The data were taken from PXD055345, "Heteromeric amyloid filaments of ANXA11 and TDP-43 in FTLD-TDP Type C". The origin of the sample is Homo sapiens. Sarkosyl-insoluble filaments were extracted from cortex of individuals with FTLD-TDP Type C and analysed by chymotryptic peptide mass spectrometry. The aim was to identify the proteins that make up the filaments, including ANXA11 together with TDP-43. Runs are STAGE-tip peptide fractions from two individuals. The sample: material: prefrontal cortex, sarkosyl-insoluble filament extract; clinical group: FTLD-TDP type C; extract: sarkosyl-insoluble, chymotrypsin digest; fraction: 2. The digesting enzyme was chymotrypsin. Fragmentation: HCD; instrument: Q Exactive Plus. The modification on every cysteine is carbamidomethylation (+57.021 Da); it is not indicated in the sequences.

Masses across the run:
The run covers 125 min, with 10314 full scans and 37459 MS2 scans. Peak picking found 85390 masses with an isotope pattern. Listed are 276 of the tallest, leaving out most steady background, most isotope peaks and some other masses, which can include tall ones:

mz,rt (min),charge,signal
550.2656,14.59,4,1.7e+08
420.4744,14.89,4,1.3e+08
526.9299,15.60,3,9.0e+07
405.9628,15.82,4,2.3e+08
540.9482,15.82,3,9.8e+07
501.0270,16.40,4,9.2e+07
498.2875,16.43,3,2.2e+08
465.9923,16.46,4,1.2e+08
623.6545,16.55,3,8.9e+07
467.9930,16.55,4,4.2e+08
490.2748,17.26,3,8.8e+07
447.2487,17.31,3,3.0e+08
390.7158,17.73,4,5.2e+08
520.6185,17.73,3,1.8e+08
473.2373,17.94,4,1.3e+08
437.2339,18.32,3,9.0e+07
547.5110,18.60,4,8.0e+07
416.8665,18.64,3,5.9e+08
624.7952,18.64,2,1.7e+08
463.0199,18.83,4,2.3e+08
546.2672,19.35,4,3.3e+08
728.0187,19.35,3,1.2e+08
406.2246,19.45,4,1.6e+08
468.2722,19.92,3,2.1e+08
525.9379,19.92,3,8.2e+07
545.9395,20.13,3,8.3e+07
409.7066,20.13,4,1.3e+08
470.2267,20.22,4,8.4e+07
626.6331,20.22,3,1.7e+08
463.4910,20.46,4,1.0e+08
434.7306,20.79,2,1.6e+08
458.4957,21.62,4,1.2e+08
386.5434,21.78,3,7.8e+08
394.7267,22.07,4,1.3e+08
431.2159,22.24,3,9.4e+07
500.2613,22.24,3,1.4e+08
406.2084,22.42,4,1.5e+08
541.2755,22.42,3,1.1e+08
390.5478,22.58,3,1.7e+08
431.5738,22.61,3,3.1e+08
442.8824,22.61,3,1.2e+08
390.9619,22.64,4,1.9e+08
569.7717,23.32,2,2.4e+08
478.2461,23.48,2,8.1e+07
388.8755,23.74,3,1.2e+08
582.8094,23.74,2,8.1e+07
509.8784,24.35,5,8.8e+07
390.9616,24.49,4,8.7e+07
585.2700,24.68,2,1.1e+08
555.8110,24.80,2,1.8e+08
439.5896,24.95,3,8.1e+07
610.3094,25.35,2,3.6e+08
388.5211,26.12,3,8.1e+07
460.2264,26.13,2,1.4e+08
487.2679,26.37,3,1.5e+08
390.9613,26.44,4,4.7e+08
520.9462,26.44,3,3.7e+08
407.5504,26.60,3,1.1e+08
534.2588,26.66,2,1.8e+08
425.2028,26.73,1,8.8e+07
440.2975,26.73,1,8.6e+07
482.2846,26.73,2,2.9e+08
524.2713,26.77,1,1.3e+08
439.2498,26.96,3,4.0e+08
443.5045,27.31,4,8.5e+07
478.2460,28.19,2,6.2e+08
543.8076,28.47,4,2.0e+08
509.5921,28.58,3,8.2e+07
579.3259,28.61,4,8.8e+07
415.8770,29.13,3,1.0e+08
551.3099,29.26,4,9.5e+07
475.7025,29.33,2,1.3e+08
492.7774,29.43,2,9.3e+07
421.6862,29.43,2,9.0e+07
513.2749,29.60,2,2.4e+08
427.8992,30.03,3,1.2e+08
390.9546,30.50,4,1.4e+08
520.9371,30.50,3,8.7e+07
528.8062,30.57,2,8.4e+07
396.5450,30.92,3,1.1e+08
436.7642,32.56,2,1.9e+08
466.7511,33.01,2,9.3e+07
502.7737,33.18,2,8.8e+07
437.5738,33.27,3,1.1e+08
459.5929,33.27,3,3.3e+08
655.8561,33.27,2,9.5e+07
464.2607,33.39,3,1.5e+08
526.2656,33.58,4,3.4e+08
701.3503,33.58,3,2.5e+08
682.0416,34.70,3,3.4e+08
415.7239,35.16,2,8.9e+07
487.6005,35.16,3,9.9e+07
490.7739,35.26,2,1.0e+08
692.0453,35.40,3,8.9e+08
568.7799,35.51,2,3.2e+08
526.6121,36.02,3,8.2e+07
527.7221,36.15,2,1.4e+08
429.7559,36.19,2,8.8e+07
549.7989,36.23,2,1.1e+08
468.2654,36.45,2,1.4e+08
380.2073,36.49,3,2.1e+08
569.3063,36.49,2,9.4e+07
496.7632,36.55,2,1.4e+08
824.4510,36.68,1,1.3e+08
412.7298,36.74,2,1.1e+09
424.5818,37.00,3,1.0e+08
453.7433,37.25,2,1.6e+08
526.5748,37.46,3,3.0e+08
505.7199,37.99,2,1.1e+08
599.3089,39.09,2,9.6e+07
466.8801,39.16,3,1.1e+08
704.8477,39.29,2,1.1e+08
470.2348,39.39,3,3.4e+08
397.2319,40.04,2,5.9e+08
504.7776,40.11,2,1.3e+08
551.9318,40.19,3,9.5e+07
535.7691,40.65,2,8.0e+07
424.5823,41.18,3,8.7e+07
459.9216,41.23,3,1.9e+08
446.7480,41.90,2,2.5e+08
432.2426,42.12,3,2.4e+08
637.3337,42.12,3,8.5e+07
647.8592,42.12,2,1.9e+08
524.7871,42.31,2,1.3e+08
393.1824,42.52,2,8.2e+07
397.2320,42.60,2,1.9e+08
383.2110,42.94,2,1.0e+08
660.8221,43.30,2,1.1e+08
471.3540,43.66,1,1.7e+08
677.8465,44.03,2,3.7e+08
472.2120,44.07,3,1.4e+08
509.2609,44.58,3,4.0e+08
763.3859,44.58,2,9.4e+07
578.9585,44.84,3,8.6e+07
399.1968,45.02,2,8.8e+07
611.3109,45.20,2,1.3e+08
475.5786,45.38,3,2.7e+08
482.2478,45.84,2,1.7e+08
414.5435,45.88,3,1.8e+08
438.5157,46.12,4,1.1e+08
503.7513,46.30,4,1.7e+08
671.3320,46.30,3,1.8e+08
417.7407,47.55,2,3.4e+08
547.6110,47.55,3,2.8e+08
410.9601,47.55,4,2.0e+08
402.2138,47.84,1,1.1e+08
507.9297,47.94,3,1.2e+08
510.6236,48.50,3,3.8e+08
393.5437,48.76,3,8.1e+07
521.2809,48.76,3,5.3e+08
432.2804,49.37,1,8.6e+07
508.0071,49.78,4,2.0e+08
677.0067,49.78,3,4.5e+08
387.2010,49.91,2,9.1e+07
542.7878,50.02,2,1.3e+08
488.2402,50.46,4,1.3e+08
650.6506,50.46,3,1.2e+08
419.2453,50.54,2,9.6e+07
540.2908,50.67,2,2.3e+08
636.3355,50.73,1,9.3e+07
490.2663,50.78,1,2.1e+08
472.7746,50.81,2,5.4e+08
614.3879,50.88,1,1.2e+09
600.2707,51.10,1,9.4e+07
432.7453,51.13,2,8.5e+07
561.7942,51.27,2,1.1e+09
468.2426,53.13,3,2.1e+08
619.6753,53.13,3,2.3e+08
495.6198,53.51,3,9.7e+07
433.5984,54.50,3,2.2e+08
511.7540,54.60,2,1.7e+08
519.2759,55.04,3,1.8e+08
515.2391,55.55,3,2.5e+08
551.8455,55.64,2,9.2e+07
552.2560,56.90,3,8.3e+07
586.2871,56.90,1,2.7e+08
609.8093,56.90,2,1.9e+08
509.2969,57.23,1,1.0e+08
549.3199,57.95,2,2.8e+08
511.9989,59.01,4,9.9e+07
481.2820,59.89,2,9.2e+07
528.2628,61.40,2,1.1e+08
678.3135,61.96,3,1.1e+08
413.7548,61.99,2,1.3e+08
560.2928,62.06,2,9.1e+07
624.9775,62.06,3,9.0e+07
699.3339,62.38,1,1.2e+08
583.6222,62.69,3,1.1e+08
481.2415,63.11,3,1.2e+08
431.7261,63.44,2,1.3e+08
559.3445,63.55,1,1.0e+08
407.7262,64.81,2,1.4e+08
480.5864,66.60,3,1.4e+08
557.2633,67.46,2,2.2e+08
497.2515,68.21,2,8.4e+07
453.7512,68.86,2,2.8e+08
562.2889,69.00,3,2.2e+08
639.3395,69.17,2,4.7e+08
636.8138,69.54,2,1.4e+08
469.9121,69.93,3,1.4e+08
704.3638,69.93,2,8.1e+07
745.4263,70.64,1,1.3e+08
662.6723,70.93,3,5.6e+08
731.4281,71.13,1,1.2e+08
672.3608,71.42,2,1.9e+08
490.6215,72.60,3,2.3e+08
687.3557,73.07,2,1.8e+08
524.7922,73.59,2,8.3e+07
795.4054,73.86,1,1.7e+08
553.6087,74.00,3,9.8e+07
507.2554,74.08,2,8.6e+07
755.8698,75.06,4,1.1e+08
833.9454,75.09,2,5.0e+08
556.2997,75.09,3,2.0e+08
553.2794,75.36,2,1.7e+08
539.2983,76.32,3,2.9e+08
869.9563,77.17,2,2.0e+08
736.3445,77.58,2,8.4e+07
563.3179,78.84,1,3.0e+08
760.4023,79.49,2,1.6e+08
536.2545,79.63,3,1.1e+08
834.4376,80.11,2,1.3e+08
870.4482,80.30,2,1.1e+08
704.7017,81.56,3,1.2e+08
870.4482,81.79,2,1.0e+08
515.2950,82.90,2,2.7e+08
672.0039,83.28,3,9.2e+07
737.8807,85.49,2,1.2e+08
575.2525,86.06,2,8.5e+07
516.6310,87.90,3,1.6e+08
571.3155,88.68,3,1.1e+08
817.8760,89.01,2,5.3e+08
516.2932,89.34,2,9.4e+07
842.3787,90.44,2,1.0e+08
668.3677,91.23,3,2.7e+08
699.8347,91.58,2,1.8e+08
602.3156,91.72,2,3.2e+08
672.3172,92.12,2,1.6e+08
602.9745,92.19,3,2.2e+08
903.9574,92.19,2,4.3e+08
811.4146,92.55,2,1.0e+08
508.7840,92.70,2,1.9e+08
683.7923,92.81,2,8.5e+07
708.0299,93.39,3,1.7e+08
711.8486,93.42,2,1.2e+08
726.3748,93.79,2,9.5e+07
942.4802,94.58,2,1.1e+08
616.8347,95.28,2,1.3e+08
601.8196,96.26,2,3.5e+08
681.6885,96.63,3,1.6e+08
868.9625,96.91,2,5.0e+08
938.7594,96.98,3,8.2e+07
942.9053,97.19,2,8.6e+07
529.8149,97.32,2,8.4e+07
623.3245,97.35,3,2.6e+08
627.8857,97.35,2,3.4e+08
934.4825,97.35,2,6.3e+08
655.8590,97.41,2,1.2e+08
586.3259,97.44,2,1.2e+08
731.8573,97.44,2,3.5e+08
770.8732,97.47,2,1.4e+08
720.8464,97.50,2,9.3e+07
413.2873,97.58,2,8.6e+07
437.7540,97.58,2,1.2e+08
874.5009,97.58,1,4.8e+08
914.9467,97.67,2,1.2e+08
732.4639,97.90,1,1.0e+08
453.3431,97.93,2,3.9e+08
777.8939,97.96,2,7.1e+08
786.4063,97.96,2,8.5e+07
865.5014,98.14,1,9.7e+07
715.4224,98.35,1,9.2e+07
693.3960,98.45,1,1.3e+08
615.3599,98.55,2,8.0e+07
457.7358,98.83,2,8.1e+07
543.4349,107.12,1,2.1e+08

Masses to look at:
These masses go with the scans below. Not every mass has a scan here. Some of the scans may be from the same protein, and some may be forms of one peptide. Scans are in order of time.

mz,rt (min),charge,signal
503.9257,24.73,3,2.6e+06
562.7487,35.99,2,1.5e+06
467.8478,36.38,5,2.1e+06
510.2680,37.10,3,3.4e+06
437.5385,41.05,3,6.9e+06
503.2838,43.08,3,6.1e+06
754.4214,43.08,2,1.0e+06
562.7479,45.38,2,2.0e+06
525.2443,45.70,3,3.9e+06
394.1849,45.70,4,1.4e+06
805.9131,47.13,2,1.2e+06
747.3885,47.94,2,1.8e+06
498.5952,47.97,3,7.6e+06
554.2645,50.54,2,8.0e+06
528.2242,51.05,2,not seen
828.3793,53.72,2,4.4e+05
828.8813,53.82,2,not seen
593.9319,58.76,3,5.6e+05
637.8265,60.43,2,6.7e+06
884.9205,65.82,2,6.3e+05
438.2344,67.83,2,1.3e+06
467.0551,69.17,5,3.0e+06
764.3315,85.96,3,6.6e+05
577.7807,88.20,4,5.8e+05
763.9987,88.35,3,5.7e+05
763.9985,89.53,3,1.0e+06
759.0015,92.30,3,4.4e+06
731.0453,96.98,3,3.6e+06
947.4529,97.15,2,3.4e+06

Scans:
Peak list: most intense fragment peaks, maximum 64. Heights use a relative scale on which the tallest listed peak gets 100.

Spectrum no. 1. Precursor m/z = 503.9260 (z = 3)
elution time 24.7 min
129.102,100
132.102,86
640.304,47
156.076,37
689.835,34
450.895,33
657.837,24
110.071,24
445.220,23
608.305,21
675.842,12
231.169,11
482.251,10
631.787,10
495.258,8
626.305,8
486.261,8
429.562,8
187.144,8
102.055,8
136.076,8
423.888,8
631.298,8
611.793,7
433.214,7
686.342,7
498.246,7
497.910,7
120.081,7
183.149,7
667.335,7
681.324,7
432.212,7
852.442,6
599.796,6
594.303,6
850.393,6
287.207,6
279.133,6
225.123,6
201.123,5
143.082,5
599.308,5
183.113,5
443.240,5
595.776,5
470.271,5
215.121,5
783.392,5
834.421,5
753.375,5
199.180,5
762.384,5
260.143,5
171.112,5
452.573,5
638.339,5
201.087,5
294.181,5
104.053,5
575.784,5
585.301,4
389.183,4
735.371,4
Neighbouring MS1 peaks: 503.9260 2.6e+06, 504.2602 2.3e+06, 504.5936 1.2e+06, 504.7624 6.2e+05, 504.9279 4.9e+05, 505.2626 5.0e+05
Likeliest peptide: KMEESM[+15.9949]KKAAEVL 90%
From: Heterogeneous nuclear ribonucleoprotein M (HNRNPM, P52272)
Matched peaks: 102.06 = E immonium, 104.05 = M immonium, 132.10 = y(1), 231.17 = y(2), 260.14 = b(2), 389.18 = b(3), 498.25 = parent-NH3+++, 575.78 = b(10)++, 631.30 = b(11)-H2O++, 631.79 = b(11)-NH3++, 640.30 = b(11)++, 681.32 = b(12)-NH3++, 689.84 = b(12)++

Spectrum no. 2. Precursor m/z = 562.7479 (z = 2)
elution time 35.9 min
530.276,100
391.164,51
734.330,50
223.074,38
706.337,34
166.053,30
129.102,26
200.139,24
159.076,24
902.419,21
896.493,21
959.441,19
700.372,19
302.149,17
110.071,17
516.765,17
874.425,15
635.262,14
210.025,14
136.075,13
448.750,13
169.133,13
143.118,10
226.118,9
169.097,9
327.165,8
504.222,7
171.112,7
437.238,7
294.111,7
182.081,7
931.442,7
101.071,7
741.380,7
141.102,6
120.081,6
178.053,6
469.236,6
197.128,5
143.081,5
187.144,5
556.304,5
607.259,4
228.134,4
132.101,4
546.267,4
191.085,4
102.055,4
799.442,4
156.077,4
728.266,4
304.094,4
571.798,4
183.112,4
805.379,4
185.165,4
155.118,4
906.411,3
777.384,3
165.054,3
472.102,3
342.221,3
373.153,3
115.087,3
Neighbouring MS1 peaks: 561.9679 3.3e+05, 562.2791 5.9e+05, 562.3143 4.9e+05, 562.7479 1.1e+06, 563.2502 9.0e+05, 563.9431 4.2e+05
Likeliest peptide: SMERMVPAGM[+15.9949] 99%
From: Heterogeneous nuclear ribonucleoprotein M (HNRNPM, P52272)
Matched peaks: 102.06 = E immonium, 159.08 = y(2)-CH4SO, 166.05 = y(1), 191.09 = a(2), 223.07 = y(2), 226.12 = internal PAG, 294.11 = y(3), 327.17 = y(4)-CH4SO, 373.15 = y(4)-H2O, 391.16 = y(4), 504.22 = b(4), 635.26 = b(5), 706.34 = a(6), 734.33 = b(6), 874.43 = a(8), 902.42 = b(8), 906.41 = y(8), 931.44 = a(9), 959.44 = b(9)

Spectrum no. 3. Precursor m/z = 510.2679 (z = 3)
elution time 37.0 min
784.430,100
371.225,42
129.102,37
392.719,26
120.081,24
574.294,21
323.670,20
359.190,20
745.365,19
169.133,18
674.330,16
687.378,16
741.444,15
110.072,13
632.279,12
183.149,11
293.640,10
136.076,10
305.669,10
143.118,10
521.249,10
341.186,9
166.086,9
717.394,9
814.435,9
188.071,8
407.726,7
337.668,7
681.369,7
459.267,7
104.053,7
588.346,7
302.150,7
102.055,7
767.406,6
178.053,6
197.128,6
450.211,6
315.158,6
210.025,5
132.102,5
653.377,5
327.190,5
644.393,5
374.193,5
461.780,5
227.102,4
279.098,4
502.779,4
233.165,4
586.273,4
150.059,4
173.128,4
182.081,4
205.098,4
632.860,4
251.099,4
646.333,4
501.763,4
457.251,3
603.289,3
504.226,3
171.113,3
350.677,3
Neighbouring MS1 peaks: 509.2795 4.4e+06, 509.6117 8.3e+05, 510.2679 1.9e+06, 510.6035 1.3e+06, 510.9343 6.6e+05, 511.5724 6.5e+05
Likeliest peptide: GLERM[+15.9949]AAPIDRVGQ 99%
From: Heterogeneous nuclear ribonucleoprotein M (HNRNPM, P52272)
Matched peaks: 102.06 = E immonium, 104.05 = M immonium, 143.12 = a(2), 171.11 = b(2), 302.15 = b(5)++, 337.67 = b(6)++, 392.72 = y(7)++, 459.27 = y(4), 504.23 = internal ERM[+15.9949]A, 574.29 = y(5), 603.29 = b(5), 646.33 = a(6), 674.33 = b(6), 681.37 = b(7)-CH4SO, 687.38 = y(6), 745.37 = b(7), 767.41 = y(7)-NH3, 784.43 = y(7)

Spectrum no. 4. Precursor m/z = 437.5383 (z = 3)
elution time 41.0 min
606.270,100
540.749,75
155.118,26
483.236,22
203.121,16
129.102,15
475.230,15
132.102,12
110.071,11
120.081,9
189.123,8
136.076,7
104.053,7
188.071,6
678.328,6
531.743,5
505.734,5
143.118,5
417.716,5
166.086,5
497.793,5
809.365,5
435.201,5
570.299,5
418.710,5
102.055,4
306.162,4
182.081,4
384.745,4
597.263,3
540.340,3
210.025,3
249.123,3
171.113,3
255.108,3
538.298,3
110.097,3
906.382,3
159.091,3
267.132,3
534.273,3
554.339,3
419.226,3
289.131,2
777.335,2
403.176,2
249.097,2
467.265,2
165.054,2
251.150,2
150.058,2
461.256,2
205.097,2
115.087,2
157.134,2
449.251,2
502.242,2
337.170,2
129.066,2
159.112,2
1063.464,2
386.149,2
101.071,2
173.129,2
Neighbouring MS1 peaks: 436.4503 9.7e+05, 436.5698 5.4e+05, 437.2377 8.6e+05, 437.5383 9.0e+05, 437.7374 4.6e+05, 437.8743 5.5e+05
Likeliest peptide: VMDRMGSVERM 99%
From: Heterogeneous nuclear ribonucleoprotein M (HNRNPM, P52272)
Matched peaks: 102.06 = E immonium, 104.05 = M immonium, 150.06 = y(1), 203.12 = a(2), 289.13 = y(2)-NH3, 306.16 = y(2), 403.18 = internal MDR, 435.20 = y(3), 483.24 = y(8)++, 502.24 = b(4), 531.74 = y(9)-H2O++, 534.27 = y(4), 540.75 = y(9)++, 597.26 = y(10)-H2O++, 606.27 = y(10)++, 678.33 = y(6), 777.34 = b(7), 809.37 = y(7), 1063.46 = y(9)-NH3

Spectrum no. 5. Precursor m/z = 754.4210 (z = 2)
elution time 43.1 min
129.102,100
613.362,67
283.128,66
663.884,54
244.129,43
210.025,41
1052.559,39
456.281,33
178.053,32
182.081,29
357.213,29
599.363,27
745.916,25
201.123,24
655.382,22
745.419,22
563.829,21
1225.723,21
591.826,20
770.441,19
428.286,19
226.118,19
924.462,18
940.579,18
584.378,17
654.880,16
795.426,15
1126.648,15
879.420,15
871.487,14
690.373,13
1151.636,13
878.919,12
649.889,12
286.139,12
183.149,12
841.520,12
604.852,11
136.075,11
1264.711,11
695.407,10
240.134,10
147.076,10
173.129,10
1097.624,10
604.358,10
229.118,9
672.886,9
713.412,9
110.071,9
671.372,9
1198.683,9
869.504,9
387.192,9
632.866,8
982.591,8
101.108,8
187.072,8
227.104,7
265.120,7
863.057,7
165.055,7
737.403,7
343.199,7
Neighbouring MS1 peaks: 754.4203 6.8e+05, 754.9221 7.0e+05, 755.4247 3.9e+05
Likeliest peptide: KDLVKEKVGEVTY 99%
From: Heterogeneous nuclear ribonucleoprotein M (HNRNPM, P52272)
Matched peaks: 101.11 = a(1), 136.08 = Y immonium, 173.13 = internal VT-CO, 182.08 = y(1), 187.07 = internal GE, 201.12 = internal VT, 226.12 = b(2)-H2O, 227.10 = b(2)-NH3, 229.12 = internal DL, 244.13 = b(2), 265.12 = y(2)-H2O, 283.13 = y(2), 286.14 = internal VGE, 357.21 = b(3), 428.29 = a(4), 456.28 = b(4), 563.83 = b(10)++, 584.38 = b(5), 604.36 = b(11)-H2O++, 604.85 = b(11)-NH3++, 613.36 = b(11)++, 632.87 = y(11)++, 654.88 = b(12)-H2O++, 655.38 = b(12)-H2O++ 13C, 663.88 = b(12)++, 690.37 = y(12)++, 695.41 = b(6)-H2O, 713.41 = b(6), 745.42 = parent-H2O++, 745.92 = parent-NH3++, 795.43 = y(7), 841.52 = b(7), 924.46 = y(8), 940.58 = b(8), 1052.56 = y(9), 1126.65 = b(10), 1151.64 = y(10), 1225.72 = b(11), 1264.71 = y(11)

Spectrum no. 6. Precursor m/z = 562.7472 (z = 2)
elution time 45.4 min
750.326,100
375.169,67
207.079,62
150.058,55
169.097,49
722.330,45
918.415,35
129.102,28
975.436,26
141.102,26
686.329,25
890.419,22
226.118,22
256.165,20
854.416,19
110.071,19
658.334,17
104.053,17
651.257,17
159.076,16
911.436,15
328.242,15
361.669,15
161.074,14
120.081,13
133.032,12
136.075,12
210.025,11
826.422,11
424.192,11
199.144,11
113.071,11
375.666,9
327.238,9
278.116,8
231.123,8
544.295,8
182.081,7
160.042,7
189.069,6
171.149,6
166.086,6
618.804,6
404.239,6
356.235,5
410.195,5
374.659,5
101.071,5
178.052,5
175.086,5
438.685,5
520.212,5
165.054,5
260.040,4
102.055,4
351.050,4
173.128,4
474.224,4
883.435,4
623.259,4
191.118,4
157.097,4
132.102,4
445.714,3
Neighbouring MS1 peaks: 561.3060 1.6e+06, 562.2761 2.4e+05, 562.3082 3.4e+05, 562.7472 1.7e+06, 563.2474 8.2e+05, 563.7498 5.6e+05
Likeliest peptide: SM[+15.9949]ERMVPAGM 98%
From: Heterogeneous nuclear ribonucleoprotein M (HNRNPM, P52272)
Matched peaks: 102.06 = E immonium, 104.05 = M immonium, 141.10 = internal PA-CO, 150.06 = y(1), 169.10 = internal PA, 189.07 = y(2)-H2O, 207.08 = y(2), 226.12 = internal PAG, 278.12 = y(3), 375.17 = y(4), 375.67 = b(6)++, 424.19 = b(7)++, 445.71 = y(8)++, 520.21 = b(4), 623.26 = a(5), 651.26 = b(5), 686.33 = b(6)-CH4SO, 722.33 = a(6), 750.33 = b(6), 854.42 = b(8)-CH4SO, 890.42 = y(8), 911.44 = b(9)-CH4SO, 918.42 = b(8), 975.44 = b(9)

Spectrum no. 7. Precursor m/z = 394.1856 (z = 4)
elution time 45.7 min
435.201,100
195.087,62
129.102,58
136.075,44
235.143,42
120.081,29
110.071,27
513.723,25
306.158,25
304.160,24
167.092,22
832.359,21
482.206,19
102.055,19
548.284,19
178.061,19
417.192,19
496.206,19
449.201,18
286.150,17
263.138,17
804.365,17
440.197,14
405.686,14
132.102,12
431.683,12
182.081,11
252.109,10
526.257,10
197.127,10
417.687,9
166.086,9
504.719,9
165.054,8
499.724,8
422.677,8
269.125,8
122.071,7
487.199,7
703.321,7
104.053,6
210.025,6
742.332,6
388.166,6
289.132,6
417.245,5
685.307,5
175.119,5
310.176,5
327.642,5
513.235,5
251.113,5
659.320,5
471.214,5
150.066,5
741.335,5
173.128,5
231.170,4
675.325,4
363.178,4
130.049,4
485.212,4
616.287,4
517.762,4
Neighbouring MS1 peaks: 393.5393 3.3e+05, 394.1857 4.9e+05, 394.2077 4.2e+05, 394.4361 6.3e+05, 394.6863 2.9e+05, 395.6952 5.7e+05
Likeliest peptide: GHGMDRVGSEIERM 99%
From: Heterogeneous nuclear ribonucleoprotein M (HNRNPM, P52272)
Matched peaks: 102.06 = E immonium, 104.05 = M immonium, 110.07 = H immonium, 167.09 = a(2), 195.09 = b(2), 252.11 = b(3), 286.15 = internal ER, 289.13 = y(2)-NH3, 306.16 = y(2), 327.64 = b(6)++, 405.69 = b(8)++, 417.19 = y(3)-H2O, 435.20 = y(3), 440.20 = b(9)-H2O++, 449.20 = b(9)++, 504.72 = b(10)-H2O++, 513.72 = b(10)++, 548.28 = y(4), 659.32 = y(5)-H2O

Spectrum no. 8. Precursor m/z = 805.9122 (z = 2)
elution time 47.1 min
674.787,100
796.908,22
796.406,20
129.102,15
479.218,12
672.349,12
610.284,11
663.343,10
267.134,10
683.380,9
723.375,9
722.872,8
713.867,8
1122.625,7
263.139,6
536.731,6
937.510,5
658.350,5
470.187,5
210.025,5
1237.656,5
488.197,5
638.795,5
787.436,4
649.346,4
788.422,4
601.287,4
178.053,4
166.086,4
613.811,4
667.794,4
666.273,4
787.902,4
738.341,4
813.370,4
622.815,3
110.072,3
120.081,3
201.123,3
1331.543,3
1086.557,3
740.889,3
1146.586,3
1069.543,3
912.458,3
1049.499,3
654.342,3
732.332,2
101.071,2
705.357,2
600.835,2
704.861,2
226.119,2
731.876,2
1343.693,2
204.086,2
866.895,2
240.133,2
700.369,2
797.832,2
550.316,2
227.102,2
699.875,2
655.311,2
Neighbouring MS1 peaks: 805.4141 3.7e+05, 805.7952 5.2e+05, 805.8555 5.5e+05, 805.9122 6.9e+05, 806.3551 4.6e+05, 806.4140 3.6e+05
Likeliest peptide: EDKDGKSRGIGTVTF picked at isotope +1 99%
From: Heterogeneous nuclear ribonucleoprotein M (HNRNPM, P52272)
Matched peaks: 120.08 = F immonium, 166.09 = y(1), 267.13 = y(2), 470.19 = b(4)-H2O, 488.20 = b(4), 613.81 = b(12)-H2O++, 622.82 = b(12)++, 655.31 = b(6)-H2O, 663.34 = b(13)-H2O++, 672.35 = b(13)++, 683.38 = y(13)++, 713.87 = b(14)-H2O++, 722.87 = b(14)++, 723.38 = b(14)++ 13C, 740.89 = y(14)++, 796.41 = parent-H2O++, 796.91 = parent-H2O++ 13C, 937.51 = y(9), 1086.56 = b(10), 1122.63 = y(11), 1237.66 = y(12), 1343.69 = b(13)

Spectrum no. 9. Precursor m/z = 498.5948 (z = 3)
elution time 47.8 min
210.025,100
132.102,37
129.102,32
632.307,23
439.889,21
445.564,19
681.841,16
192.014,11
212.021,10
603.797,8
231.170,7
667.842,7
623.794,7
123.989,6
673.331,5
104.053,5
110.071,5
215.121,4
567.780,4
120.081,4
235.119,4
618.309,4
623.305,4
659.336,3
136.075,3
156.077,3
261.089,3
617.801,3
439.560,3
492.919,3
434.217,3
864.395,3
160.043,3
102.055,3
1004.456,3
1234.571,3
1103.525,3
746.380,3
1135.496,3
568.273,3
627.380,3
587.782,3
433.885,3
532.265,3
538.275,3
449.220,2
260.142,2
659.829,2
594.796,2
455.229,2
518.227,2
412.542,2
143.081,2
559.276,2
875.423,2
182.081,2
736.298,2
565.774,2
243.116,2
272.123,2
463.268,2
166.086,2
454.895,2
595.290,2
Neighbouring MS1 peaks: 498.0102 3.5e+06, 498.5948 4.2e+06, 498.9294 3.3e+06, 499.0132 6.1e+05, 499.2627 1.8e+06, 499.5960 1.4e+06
Against scan 1, this peptide measures about 15.99 Da lighter. Recurring here: that scan's b(2), y(1) and y(2). Moved by the same mass, divided by the ion's charge: that scan's b(10)++ to 567.78, b(11)++ to 632.31, b(12)++ to 681.84.
Likeliest peptide: KMEESMKKAAEVL 99%
From: Heterogeneous nuclear ribonucleoprotein M (HNRNPM, P52272)
Matched peaks: 102.06 = E immonium, 104.05 = M immonium, 132.10 = y(1), 231.17 = y(2), 243.12 = b(2)-NH3, 260.14 = b(2), 272.12 = internal AAE, 492.92 = parent-NH3+++, 518.23 = b(4), 532.27 = b(9)++, 559.28 = b(10)-NH3++, 567.78 = b(10)++, 623.31 = b(11)-H2O++, 623.79 = b(11)-NH3++, 632.31 = b(11)++, 673.33 = b(12)-NH3++, 681.84 = b(12)++, 736.30 = b(6), 864.40 = b(7)

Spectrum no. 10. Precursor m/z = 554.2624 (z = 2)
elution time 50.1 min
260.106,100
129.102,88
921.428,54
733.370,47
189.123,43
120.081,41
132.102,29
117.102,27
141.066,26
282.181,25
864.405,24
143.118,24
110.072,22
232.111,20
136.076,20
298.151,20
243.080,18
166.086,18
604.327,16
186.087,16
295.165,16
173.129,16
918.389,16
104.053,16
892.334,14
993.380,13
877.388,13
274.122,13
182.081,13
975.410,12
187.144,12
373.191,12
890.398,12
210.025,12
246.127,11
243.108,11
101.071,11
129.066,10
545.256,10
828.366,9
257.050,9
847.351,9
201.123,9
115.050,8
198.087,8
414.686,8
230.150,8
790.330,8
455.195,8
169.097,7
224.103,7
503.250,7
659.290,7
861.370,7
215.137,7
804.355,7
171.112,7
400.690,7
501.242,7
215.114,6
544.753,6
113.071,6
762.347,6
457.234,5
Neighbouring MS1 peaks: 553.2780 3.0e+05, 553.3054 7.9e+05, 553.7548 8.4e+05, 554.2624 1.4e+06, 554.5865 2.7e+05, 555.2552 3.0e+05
Likeliest peptide: GGAGMERMGAGL picked at isotope +1 90%
From: Heterogeneous nuclear ribonucleoprotein M (HNRNPM, P52272)
Matched peaks: 104.05 = M immonium, 115.05 = b(2), 132.10 = y(1), 171.11 = y(2)-H2O, 186.09 = b(3), 189.12 = y(2), 215.11 = a(4), 243.11 = b(4), 260.11 = internal AGM, 544.75 = parent-H2O++, 545.26 = parent-H2O++ 13C, 604.33 = y(6), 659.29 = b(7), 733.37 = y(7), 790.33 = b(8), 847.35 = b(9), 864.41 = y(8), 890.40 = a(10), 918.39 = b(10), 921.43 = y(9), 975.41 = b(11)

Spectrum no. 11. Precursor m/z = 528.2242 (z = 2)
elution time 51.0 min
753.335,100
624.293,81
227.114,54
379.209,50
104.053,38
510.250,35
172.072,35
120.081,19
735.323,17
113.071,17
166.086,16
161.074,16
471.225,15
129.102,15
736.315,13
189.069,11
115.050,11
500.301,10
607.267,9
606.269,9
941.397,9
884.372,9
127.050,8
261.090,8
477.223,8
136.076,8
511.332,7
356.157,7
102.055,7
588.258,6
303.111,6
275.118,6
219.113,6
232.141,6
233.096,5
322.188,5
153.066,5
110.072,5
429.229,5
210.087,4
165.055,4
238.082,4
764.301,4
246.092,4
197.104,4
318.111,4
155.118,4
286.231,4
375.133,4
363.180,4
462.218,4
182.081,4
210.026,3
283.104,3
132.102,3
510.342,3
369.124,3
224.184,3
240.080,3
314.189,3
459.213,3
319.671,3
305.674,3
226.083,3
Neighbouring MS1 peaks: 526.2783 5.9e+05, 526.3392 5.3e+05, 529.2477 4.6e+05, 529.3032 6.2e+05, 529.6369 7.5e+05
Likeliest peptide: GGGMENMGRF 99%
From: Heterogeneous nuclear ribonucleoprotein M (HNRNPM, P52272)
Matched peaks: 102.06 = E immonium, 104.05 = M immonium, 115.05 = b(2), 120.08 = F immonium, 161.07 = internal GM-CO, 166.09 = y(1), 172.07 = b(3), 189.07 = internal GM, 233.10 = internal ME-CO, 246.09 = internal NM, 261.09 = internal ME, 275.12 = a(4), 303.11 = b(4), 318.11 = internal GME, 322.19 = y(2), 375.13 = internal MEN, 379.21 = y(3), 459.21 = internal NMGR, 510.25 = y(4), 607.27 = y(5)-NH3, 624.29 = y(5), 735.32 = y(6)-H2O, 736.32 = y(6)-NH3, 753.34 = y(6), 884.37 = y(7), 941.40 = y(8)

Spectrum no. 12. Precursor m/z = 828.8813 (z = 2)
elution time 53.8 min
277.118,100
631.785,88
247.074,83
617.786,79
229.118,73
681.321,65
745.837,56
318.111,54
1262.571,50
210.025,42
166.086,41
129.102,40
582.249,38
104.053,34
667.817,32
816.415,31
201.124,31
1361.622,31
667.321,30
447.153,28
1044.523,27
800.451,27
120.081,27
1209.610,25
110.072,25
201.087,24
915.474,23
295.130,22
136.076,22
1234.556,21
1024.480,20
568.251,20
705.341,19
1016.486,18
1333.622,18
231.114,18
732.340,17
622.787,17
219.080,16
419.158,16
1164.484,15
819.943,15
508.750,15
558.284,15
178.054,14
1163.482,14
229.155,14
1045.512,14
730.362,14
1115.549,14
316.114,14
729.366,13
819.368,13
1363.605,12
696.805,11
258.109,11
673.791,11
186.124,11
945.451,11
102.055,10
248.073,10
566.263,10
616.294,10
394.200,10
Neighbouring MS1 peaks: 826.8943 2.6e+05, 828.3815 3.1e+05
Likeliest peptide: MDAEGKSRGCAVVEF picked at isotope +1 99%
From: Heterogeneous nuclear ribonucleoprotein M (HNRNPM, P52272)
Matched peaks: 102.06 = E immonium, 104.05 = M immonium, 120.08 = F immonium, 166.09 = y(1), 186.12 = internal GK, 201.09 = internal AE, 201.12 = internal VE-CO, 219.08 = a(2), 229.12 = internal VE, 247.07 = b(2), 258.11 = internal AEG, 277.12 = y(2)-H2O, 295.13 = y(2), 316.11 = internal DAE, 318.11 = b(3), 394.20 = y(3), 419.16 = a(4), 447.15 = b(4), 582.25 = b(11)++, 622.79 = b(12)-H2O++, 631.79 = b(12)++, 681.32 = b(13)++, 705.34 = y(13)++, 745.84 = b(14)++, 819.37 = parent-H2O++, 1024.48 = y(9), 1163.48 = b(11), 1164.48 = b(11) 13C, 1209.61 = y(11), 1234.56 = a(12), 1262.57 = b(12), 1361.62 = b(13)

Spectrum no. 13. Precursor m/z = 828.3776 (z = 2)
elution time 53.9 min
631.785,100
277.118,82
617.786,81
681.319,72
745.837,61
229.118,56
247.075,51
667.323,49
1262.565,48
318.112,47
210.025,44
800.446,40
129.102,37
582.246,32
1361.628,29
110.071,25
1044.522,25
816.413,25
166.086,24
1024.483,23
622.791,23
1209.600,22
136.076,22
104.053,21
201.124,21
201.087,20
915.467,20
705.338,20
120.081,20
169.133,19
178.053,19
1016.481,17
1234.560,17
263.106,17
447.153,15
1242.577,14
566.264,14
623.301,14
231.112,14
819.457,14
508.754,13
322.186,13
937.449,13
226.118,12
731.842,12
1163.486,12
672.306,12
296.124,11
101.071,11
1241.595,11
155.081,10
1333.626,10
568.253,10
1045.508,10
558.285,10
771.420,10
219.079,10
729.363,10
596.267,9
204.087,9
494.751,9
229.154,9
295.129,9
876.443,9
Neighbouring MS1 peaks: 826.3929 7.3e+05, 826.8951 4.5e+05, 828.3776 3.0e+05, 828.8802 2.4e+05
Likeliest peptide: MDAEGKSRGCAVVEF 99%
From: Heterogeneous nuclear ribonucleoprotein M (HNRNPM, P52272)
Matched peaks: 104.05 = M immonium, 120.08 = F immonium, 166.09 = y(1), 201.09 = internal AE, 201.12 = internal VE-CO, 219.08 = a(2), 229.12 = internal VE, 247.08 = b(2), 277.12 = y(2)-H2O, 295.13 = y(2), 318.11 = b(3), 447.15 = b(4), 582.25 = b(11)++, 622.79 = b(12)-H2O++, 631.79 = b(12)++, 672.31 = b(13)-H2O++, 681.32 = b(13)++, 705.34 = y(13)++, 745.84 = b(14)++, 937.45 = y(8), 1024.48 = y(9), 1163.49 = b(11), 1209.60 = y(11), 1234.56 = a(12), 1262.57 = b(12), 1333.63 = a(13), 1361.63 = b(13)

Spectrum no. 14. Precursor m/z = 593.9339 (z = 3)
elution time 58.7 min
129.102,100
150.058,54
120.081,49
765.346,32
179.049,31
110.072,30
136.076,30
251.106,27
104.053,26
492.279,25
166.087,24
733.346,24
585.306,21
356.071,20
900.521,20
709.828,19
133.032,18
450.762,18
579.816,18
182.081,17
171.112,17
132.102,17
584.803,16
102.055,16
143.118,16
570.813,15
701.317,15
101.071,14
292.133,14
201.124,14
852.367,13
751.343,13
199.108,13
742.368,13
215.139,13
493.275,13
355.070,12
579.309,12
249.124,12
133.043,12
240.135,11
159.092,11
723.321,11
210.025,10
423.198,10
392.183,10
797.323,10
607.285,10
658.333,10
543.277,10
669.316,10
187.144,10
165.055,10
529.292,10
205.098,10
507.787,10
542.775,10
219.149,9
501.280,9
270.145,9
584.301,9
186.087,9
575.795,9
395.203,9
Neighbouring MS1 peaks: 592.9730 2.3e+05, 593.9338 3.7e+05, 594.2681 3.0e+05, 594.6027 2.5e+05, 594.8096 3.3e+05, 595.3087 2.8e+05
Likeliest peptide: GLDHM[+15.9949]ASSIERMGQTM 99%
From: Heterogeneous nuclear ribonucleoprotein M (HNRNPM, P52272)
Matched peaks: 101.07 = Q immonium, 102.06 = E immonium, 104.05 = M immonium, 110.07 = H immonium, 143.12 = a(2), 150.06 = y(1), 171.11 = b(2), 251.11 = y(2), 395.20 = a(4), 423.20 = b(4), 607.29 = b(11)++, 701.32 = b(13)++, 723.32 = y(6), 765.35 = b(14)++, 797.32 = b(8)-H2O, 852.37 = y(7)

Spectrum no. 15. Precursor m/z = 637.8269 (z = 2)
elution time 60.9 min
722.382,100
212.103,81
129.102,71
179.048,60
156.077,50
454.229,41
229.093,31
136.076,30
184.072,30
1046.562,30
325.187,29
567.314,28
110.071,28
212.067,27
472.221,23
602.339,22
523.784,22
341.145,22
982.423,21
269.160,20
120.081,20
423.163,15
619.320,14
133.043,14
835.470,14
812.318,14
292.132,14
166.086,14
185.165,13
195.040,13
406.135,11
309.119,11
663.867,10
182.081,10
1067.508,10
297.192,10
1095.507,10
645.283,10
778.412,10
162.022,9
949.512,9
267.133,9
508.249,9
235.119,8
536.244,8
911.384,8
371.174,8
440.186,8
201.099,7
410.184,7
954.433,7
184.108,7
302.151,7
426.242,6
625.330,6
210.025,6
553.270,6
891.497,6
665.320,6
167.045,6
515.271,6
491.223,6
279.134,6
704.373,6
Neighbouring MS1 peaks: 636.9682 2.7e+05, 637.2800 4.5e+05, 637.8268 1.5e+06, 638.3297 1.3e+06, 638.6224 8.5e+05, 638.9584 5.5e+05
Likeliest peptide: NNPNIPNEIIH 99%
From: Heterogeneous nuclear ribonucleoprotein M (HNRNPM, P52272)
Matched peaks: 110.07 = H immonium, 156.08 = y(1), 201.10 = a(2), 212.07 = b(2)-NH3, 229.09 = b(2), 269.16 = y(2), 309.12 = b(3)-NH3, 325.19 = internal PNI, 341.15 = internal PNE, 423.16 = b(4)-NH3, 440.19 = b(4), 454.23 = internal IPNE, 515.27 = y(9)-NH3++, 523.78 = y(9)++, 536.24 = b(5)-NH3, 553.27 = b(5), 567.31 = internal PNEII, 625.33 = y(5), 665.32 = internal PNIPNE, 704.37 = y(6)-H2O, 722.38 = y(6), 835.47 = y(7), 949.51 = y(8), 1046.56 = y(9)

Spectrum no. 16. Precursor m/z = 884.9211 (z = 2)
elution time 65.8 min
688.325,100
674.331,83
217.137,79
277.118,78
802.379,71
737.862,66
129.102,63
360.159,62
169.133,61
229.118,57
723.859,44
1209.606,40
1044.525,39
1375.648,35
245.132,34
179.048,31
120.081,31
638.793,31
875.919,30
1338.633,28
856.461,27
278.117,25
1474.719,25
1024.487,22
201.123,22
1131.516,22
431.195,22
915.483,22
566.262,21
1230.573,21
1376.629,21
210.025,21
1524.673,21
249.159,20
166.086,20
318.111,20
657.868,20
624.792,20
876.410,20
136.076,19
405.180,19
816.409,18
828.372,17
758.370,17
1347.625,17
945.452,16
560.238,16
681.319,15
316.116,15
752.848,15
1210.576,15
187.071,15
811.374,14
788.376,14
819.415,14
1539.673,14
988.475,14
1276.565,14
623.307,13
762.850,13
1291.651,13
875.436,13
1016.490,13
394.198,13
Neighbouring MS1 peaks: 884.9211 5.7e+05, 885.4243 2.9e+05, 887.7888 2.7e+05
Compared with scan 13, this peptide measures about 113.09 Da heavier. The peaks in common include that scan's y(1), y(9) and y(11). Moved by the same mass, divided by the ion's charge: scan 13's b(2) to 360.16 (b(3) here), b(3) to 431.20 (b(4) here), b(4) to 560.24 (b(5) here), b(11) to 1276.57 (b(12) here), b(11)++ to 638.79 (b(12)++ here).
Likeliest peptide: LMDAEGKSRGCAVVEF 99%
From: Heterogeneous nuclear ribonucleoprotein M (HNRNPM, P52272)
Matched peaks: 120.08 = F immonium, 166.09 = y(1), 187.07 = internal DA, 201.12 = internal VE-CO, 217.14 = a(2), 229.12 = internal VE, 245.13 = b(2), 277.12 = y(2)-H2O, 316.12 = internal DAE, 318.11 = internal MDA, 360.16 = b(3), 394.20 = y(3), 431.20 = b(4), 560.24 = b(5), 638.79 = b(12)++, 688.33 = b(13)++, 737.86 = b(14)++, 762.85 = y(14)++, 802.38 = b(15)++, 828.37 = y(15)++, 875.92 = parent-H2O++, 876.41 = parent-NH3++, 988.48 = b(9), 1024.49 = y(9), 1209.61 = y(11), 1276.57 = b(12), 1338.63 = y(12), 1375.65 = b(13), 1474.72 = b(14)

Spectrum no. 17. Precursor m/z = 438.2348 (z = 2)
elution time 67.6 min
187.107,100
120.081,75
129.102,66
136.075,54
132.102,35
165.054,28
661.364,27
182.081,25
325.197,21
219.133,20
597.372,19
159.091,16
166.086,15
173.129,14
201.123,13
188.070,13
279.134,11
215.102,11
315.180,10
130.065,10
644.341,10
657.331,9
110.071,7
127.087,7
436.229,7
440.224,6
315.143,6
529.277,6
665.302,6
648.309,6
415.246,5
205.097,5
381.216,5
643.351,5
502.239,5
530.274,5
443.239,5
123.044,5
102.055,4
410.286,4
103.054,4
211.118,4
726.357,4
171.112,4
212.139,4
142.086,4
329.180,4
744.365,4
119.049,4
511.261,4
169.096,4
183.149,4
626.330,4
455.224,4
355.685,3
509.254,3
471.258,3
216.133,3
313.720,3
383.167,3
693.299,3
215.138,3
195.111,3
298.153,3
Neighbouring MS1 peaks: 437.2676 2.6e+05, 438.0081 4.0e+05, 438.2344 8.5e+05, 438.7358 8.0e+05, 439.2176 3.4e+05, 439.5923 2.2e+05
Likeliest peptide: DVKWQSL 95%
From: Heterogeneous nuclear ribonucleoprotein M (HNRNPM, P52272)
Matched peaks: 132.10 = y(1), 159.09 = W immonium, 187.11 = a(2), 201.12 = y(2)-H2O, 215.10 = b(2), 219.13 = y(2), 329.18 = y(3)-H2O, 443.24 = internal KWQ, 511.26 = b(4)-H2O, 529.28 = b(4), 530.27 = internal KWQS, 643.35 = y(5)-H2O, 644.34 = y(5)-NH3, 657.33 = b(5), 661.36 = y(5), 726.36 = b(6)-H2O, 744.37 = b(6)

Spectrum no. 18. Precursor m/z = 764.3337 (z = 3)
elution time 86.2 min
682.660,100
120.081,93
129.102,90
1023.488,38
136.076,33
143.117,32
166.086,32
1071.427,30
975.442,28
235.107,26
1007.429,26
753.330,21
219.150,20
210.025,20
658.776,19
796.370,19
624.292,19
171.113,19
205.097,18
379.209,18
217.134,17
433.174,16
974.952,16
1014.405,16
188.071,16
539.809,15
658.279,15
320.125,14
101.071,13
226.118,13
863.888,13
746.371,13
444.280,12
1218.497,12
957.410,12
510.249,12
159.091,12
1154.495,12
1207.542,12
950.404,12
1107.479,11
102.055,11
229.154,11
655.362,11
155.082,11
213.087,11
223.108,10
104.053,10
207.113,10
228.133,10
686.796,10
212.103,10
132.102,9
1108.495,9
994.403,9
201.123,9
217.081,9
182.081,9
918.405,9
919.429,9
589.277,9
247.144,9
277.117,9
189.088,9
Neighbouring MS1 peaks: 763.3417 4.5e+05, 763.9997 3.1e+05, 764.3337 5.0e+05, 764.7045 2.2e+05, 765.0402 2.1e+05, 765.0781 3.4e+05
Likeliest peptide: GINKMGGMEGPFGGGM[+15.9949]ENMGRF picked at isotope +1 99%
From: Heterogeneous nuclear ribonucleoprotein M (HNRNPM, P52272)
Matched peaks: 102.06 = E immonium, 104.05 = M immonium, 120.08 = F immonium, 143.12 = a(2), 166.09 = y(1), 171.11 = b(2), 379.21 = y(3), 510.25 = y(4), 624.29 = y(5), 658.28 = y(12)++, 658.78 = y(12)++ 13C, 686.80 = y(13)++, 753.33 = y(6), 918.41 = b(9), 957.41 = y(8), 975.44 = b(10), 994.40 = y(19)-H2O++, 1007.43 = y(10)-CH4SO, 1014.41 = y(9), 1071.43 = y(10), 1218.50 = y(11)

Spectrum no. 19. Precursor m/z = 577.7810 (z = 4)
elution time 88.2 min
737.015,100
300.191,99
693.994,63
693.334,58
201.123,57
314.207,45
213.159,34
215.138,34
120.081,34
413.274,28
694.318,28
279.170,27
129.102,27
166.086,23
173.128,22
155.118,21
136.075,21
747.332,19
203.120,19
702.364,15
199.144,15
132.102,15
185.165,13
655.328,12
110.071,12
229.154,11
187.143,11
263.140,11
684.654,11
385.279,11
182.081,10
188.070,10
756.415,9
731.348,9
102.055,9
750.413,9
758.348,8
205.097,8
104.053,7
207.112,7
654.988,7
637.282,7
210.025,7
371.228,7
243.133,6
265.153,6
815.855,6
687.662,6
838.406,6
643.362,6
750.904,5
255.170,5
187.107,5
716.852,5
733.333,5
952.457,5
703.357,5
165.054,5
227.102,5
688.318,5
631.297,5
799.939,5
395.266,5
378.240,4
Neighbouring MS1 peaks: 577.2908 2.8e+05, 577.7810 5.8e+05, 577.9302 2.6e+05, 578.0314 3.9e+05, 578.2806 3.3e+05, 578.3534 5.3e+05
Likeliest peptide: VMDRMGSVERMGSGIERMGPL 99%
From: Heterogeneous nuclear ribonucleoprotein M (HNRNPM, P52272)
Matched peaks: 102.06 = E immonium, 104.05 = M immonium, 132.10 = y(1), 203.12 = a(2), 229.15 = y(2), 631.30 = b(17)+++, 654.99 = y(18)+++, 655.33 = y(18)+++ 13C, 693.33 = y(19)+++, 693.99 = b(19)+++, 702.36 = y(6), 716.85 = y(13)++, 737.02 = y(20)+++, 747.33 = b(14)++, 838.41 = y(16)++

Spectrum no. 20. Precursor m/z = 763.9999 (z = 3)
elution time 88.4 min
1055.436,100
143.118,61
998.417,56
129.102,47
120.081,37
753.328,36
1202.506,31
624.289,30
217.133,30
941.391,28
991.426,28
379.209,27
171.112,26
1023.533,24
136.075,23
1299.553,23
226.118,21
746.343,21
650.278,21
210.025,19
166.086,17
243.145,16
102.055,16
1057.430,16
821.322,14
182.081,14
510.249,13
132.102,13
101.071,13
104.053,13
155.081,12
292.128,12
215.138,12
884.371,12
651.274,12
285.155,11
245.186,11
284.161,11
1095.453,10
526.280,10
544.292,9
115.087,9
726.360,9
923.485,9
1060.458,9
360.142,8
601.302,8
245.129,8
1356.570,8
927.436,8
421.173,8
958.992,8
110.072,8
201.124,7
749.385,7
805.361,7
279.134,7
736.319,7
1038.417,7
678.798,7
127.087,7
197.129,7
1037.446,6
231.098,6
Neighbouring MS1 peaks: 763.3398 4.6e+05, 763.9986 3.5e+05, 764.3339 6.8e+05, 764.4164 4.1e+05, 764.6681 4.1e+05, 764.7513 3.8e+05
Relative to scan 11, this peptide measures about 1234.54 Da heavier. Recurring here: that scan's y(1), y(3), y(4), y(5), y(6), y(7) and y(8).
Likeliest peptide: GINKMGGM[+15.9949]EGPFGGGMENMGRF 98%
From: Heterogeneous nuclear ribonucleoprotein M (HNRNPM, P52272)
Matched peaks: 102.06 = E immonium, 104.05 = M immonium, 120.08 = F immonium, 127.09 = internal GP-CO, 143.12 = a(2), 155.08 = internal GP, 166.09 = y(1), 171.11 = b(2), 217.13 = internal PF-CO, 243.15 = internal NK, 245.13 = internal PF, 285.16 = b(3), 379.21 = y(3), 510.25 = y(4), 526.28 = b(5)-H2O, 544.29 = b(5), 601.30 = b(6), 624.29 = y(5), 650.28 = y(12)++, 678.80 = y(13)++, 736.32 = y(6)-NH3, 753.33 = y(6), 805.36 = b(8), 884.37 = y(7), 927.44 = b(10)-CH4SO, 941.39 = y(8), 991.43 = b(10), 998.42 = y(9), 1037.45 = y(10)-H2O, 1038.42 = y(10)-NH3, 1055.44 = y(10), 1060.46 = y(20)++, 1202.51 = y(11), 1299.55 = y(12), 1356.57 = y(13)

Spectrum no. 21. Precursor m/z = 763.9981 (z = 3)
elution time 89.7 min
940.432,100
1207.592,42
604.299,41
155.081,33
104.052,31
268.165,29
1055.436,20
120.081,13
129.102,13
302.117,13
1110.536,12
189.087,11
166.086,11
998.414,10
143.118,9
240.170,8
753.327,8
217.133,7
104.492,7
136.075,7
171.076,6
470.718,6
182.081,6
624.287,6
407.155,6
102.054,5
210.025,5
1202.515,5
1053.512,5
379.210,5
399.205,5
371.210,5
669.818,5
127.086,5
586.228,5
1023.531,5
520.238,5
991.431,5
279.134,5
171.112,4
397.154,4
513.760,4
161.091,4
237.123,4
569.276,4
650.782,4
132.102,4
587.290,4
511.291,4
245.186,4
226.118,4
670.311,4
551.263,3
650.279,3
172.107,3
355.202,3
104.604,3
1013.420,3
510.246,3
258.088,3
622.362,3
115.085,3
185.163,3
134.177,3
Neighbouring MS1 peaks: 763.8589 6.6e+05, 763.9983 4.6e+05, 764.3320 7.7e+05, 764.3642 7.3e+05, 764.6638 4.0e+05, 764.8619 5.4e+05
Same precursor as scan 20. Recurring here: scan 20's y(3), y(4), y(5), y(6), y(9), y(10), y(11) and y(12)++.
Likeliest peptide: GINKMGGM[+15.9949]EGPFGGGMENMGRF 50% or GINKM[+15.9949]GGMEGPFGGGMENMGRF 35%
Positional isomers that this scan does not fully resolve.
From: Heterogeneous nuclear ribonucleoprotein M (HNRNPM, P52272)
Matched peaks (best match): 102.05 = E immonium, 104.05 = M immonium, 120.08 = F immonium, 143.12 = a(2), 166.09 = y(1), 171.11 = b(2), 379.21 = y(3), 510.25 = y(4), 624.29 = y(5), 650.28 = y(12)++, 650.78 = y(12)++ 13C, 753.33 = y(6), 991.43 = b(10), 998.41 = y(9), 1055.44 = y(10), 1202.52 = y(11)

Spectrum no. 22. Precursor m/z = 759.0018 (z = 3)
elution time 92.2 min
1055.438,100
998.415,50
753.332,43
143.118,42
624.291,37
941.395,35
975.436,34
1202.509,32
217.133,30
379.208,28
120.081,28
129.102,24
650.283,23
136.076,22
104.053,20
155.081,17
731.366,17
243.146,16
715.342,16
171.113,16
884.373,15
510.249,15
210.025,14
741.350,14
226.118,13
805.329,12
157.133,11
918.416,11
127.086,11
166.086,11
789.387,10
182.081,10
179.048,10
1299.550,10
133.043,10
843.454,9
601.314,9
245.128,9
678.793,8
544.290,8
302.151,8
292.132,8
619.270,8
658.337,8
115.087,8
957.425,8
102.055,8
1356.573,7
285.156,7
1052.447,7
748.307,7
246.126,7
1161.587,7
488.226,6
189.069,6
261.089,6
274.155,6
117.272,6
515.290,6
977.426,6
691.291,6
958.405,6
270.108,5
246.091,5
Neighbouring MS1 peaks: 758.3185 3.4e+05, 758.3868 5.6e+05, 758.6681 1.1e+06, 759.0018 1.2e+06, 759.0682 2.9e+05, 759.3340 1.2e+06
Likeliest peptide: GINKMGGMEGPFGGGMENMGRF picked at isotope +1 99%
From: Heterogeneous nuclear ribonucleoprotein M (HNRNPM, P52272)
Matched peaks: 102.06 = E immonium, 104.05 = M immonium, 120.08 = F immonium, 127.09 = internal GP-CO, 143.12 = a(2), 155.08 = internal GP, 166.09 = y(1), 171.11 = b(2), 189.07 = internal MG, 217.13 = internal PF-CO, 243.15 = internal NK, 245.13 = internal PF, 246.09 = internal NM, 261.09 = internal ME, 285.16 = b(3), 302.15 = internal GPF, 379.21 = y(3), 488.23 = b(10)++, 510.25 = y(4), 544.29 = b(5), 601.31 = b(6), 624.29 = y(5), 650.28 = y(12)++, 658.34 = b(7), 678.79 = y(13)++, 753.33 = y(6), 884.37 = y(7), 918.42 = b(9), 941.40 = y(8), 957.43 = b(10)-H2O, 958.41 = b(10)-NH3, 975.44 = b(10), 998.42 = y(9), 1052.45 = y(20)++, 1055.44 = y(10), 1202.51 = y(11), 1299.55 = y(12), 1356.57 = y(13)

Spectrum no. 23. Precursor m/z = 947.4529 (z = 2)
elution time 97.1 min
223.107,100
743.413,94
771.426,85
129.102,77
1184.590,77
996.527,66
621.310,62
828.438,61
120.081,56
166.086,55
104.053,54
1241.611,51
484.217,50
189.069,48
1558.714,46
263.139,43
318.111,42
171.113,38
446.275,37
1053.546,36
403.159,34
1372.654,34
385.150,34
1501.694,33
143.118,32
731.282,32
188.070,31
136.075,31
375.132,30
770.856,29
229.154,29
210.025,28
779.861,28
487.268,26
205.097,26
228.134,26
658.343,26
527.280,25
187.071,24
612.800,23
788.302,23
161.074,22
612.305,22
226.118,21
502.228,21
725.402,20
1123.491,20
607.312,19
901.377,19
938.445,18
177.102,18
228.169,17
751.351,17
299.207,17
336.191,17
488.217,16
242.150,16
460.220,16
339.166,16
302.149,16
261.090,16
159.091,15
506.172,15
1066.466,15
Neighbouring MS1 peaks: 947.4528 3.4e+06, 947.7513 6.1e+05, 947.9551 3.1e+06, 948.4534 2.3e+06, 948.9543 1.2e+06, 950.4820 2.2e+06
Likeliest peptide: KGIGMGNIGPAGMGMEGIGF 99%
From: Heterogeneous nuclear ribonucleoprotein M (HNRNPM, P52272)
Matched peaks: 104.05 = M immonium, 120.08 = F immonium, 143.12 = internal GI-CO, 161.07 = internal GM-CO, 166.09 = y(1), 171.11 = internal GI, 187.07 = internal EG, 189.07 = internal GM, 205.10 = y(2)-H2O, 223.11 = y(2), 226.12 = internal GPA, 228.13 = internal NI, 261.09 = internal ME, 299.21 = b(3), 318.11 = internal GME, 336.19 = y(3), 375.13 = internal GMEG, 487.27 = b(5), 527.28 = b(12)++, 612.31 = b(14)-H2O++, 612.80 = b(14)-NH3++, 621.31 = b(14)++, 751.35 = b(16)++, 770.86 = b(17)-H2O++, 779.86 = b(17)++, 828.44 = b(9), 938.45 = parent-H2O++, 996.53 = b(11), 1053.55 = b(12), 1066.47 = y(11), 1123.49 = y(12), 1184.59 = b(13), 1241.61 = b(14), 1372.65 = b(15), 1501.69 = b(16), 1558.71 = b(17)

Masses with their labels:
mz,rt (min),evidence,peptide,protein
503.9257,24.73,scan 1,KMEESM[+15.9949]KKAAEVL,HNRNPM
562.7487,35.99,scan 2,SMERMVPAGM[+15.9949],HNRNPM
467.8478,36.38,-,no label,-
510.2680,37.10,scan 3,GLERM[+15.9949]AAPIDRVGQ,HNRNPM
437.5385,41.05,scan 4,VMDRMGSVERM,HNRNPM
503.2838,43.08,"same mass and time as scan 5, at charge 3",KDLVKEKVGEVTY,HNRNPM
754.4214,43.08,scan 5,KDLVKEKVGEVTY,HNRNPM
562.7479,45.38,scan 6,SM[+15.9949]ERMVPAGM,HNRNPM
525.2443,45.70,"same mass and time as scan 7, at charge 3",GHGMDRVGSEIERM,HNRNPM
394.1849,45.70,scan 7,GHGMDRVGSEIERM,HNRNPM
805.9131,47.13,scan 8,EDKDGKSRGIGTVTF picked at isotope +1,HNRNPM
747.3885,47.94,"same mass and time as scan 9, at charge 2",KMEESMKKAAEVL,HNRNPM
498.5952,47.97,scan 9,KMEESMKKAAEVL,HNRNPM
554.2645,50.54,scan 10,GGAGMERMGAGL picked at isotope +1,HNRNPM
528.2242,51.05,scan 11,GGGMENMGRF,HNRNPM
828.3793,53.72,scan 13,MDAEGKSRGCAVVEF,HNRNPM
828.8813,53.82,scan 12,MDAEGKSRGCAVVEF picked at isotope +1,HNRNPM
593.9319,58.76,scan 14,GLDHM[+15.9949]ASSIERMGQTM,HNRNPM
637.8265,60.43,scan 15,NNPNIPNEIIH,HNRNPM
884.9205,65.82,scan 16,LMDAEGKSRGCAVVEF,HNRNPM
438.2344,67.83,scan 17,DVKWQSL,HNRNPM
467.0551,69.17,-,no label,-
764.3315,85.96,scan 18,GINKMGGMEGPFGGGM[+15.9949]ENMGRF picked at isotope +1,HNRNPM
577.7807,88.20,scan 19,VMDRMGSVERMGSGIERMGPL,HNRNPM
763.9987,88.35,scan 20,GINKMGGM[+15.9949]EGPFGGGMENMGRF,HNRNPM
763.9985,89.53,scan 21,GINKMGGM[+15.9949]EGPFGGGMENMGRF (site uncertain),HNRNPM
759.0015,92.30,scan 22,GINKMGGMEGPFGGGMENMGRF picked at isotope +1,HNRNPM
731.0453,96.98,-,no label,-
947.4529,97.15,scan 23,KGIGMGNIGPAGMGMEGIGF,HNRNPM

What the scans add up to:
- Scans 1, 2, 3, 4, 5, 6, 7, 8, 9, 10, 11, 12, 13, 14, 15, 16, 17, 18, 19, 20, 21, 22 and 23: 17 peptides of Heterogeneous nuclear ribonucleoprotein M (HNRNPM, P52272). These scans cover residues 81-100, 104-132, 185-195, 237-251, 322-363, 412-437, 440-476, 493-506 and 528-537 of its 730 residues.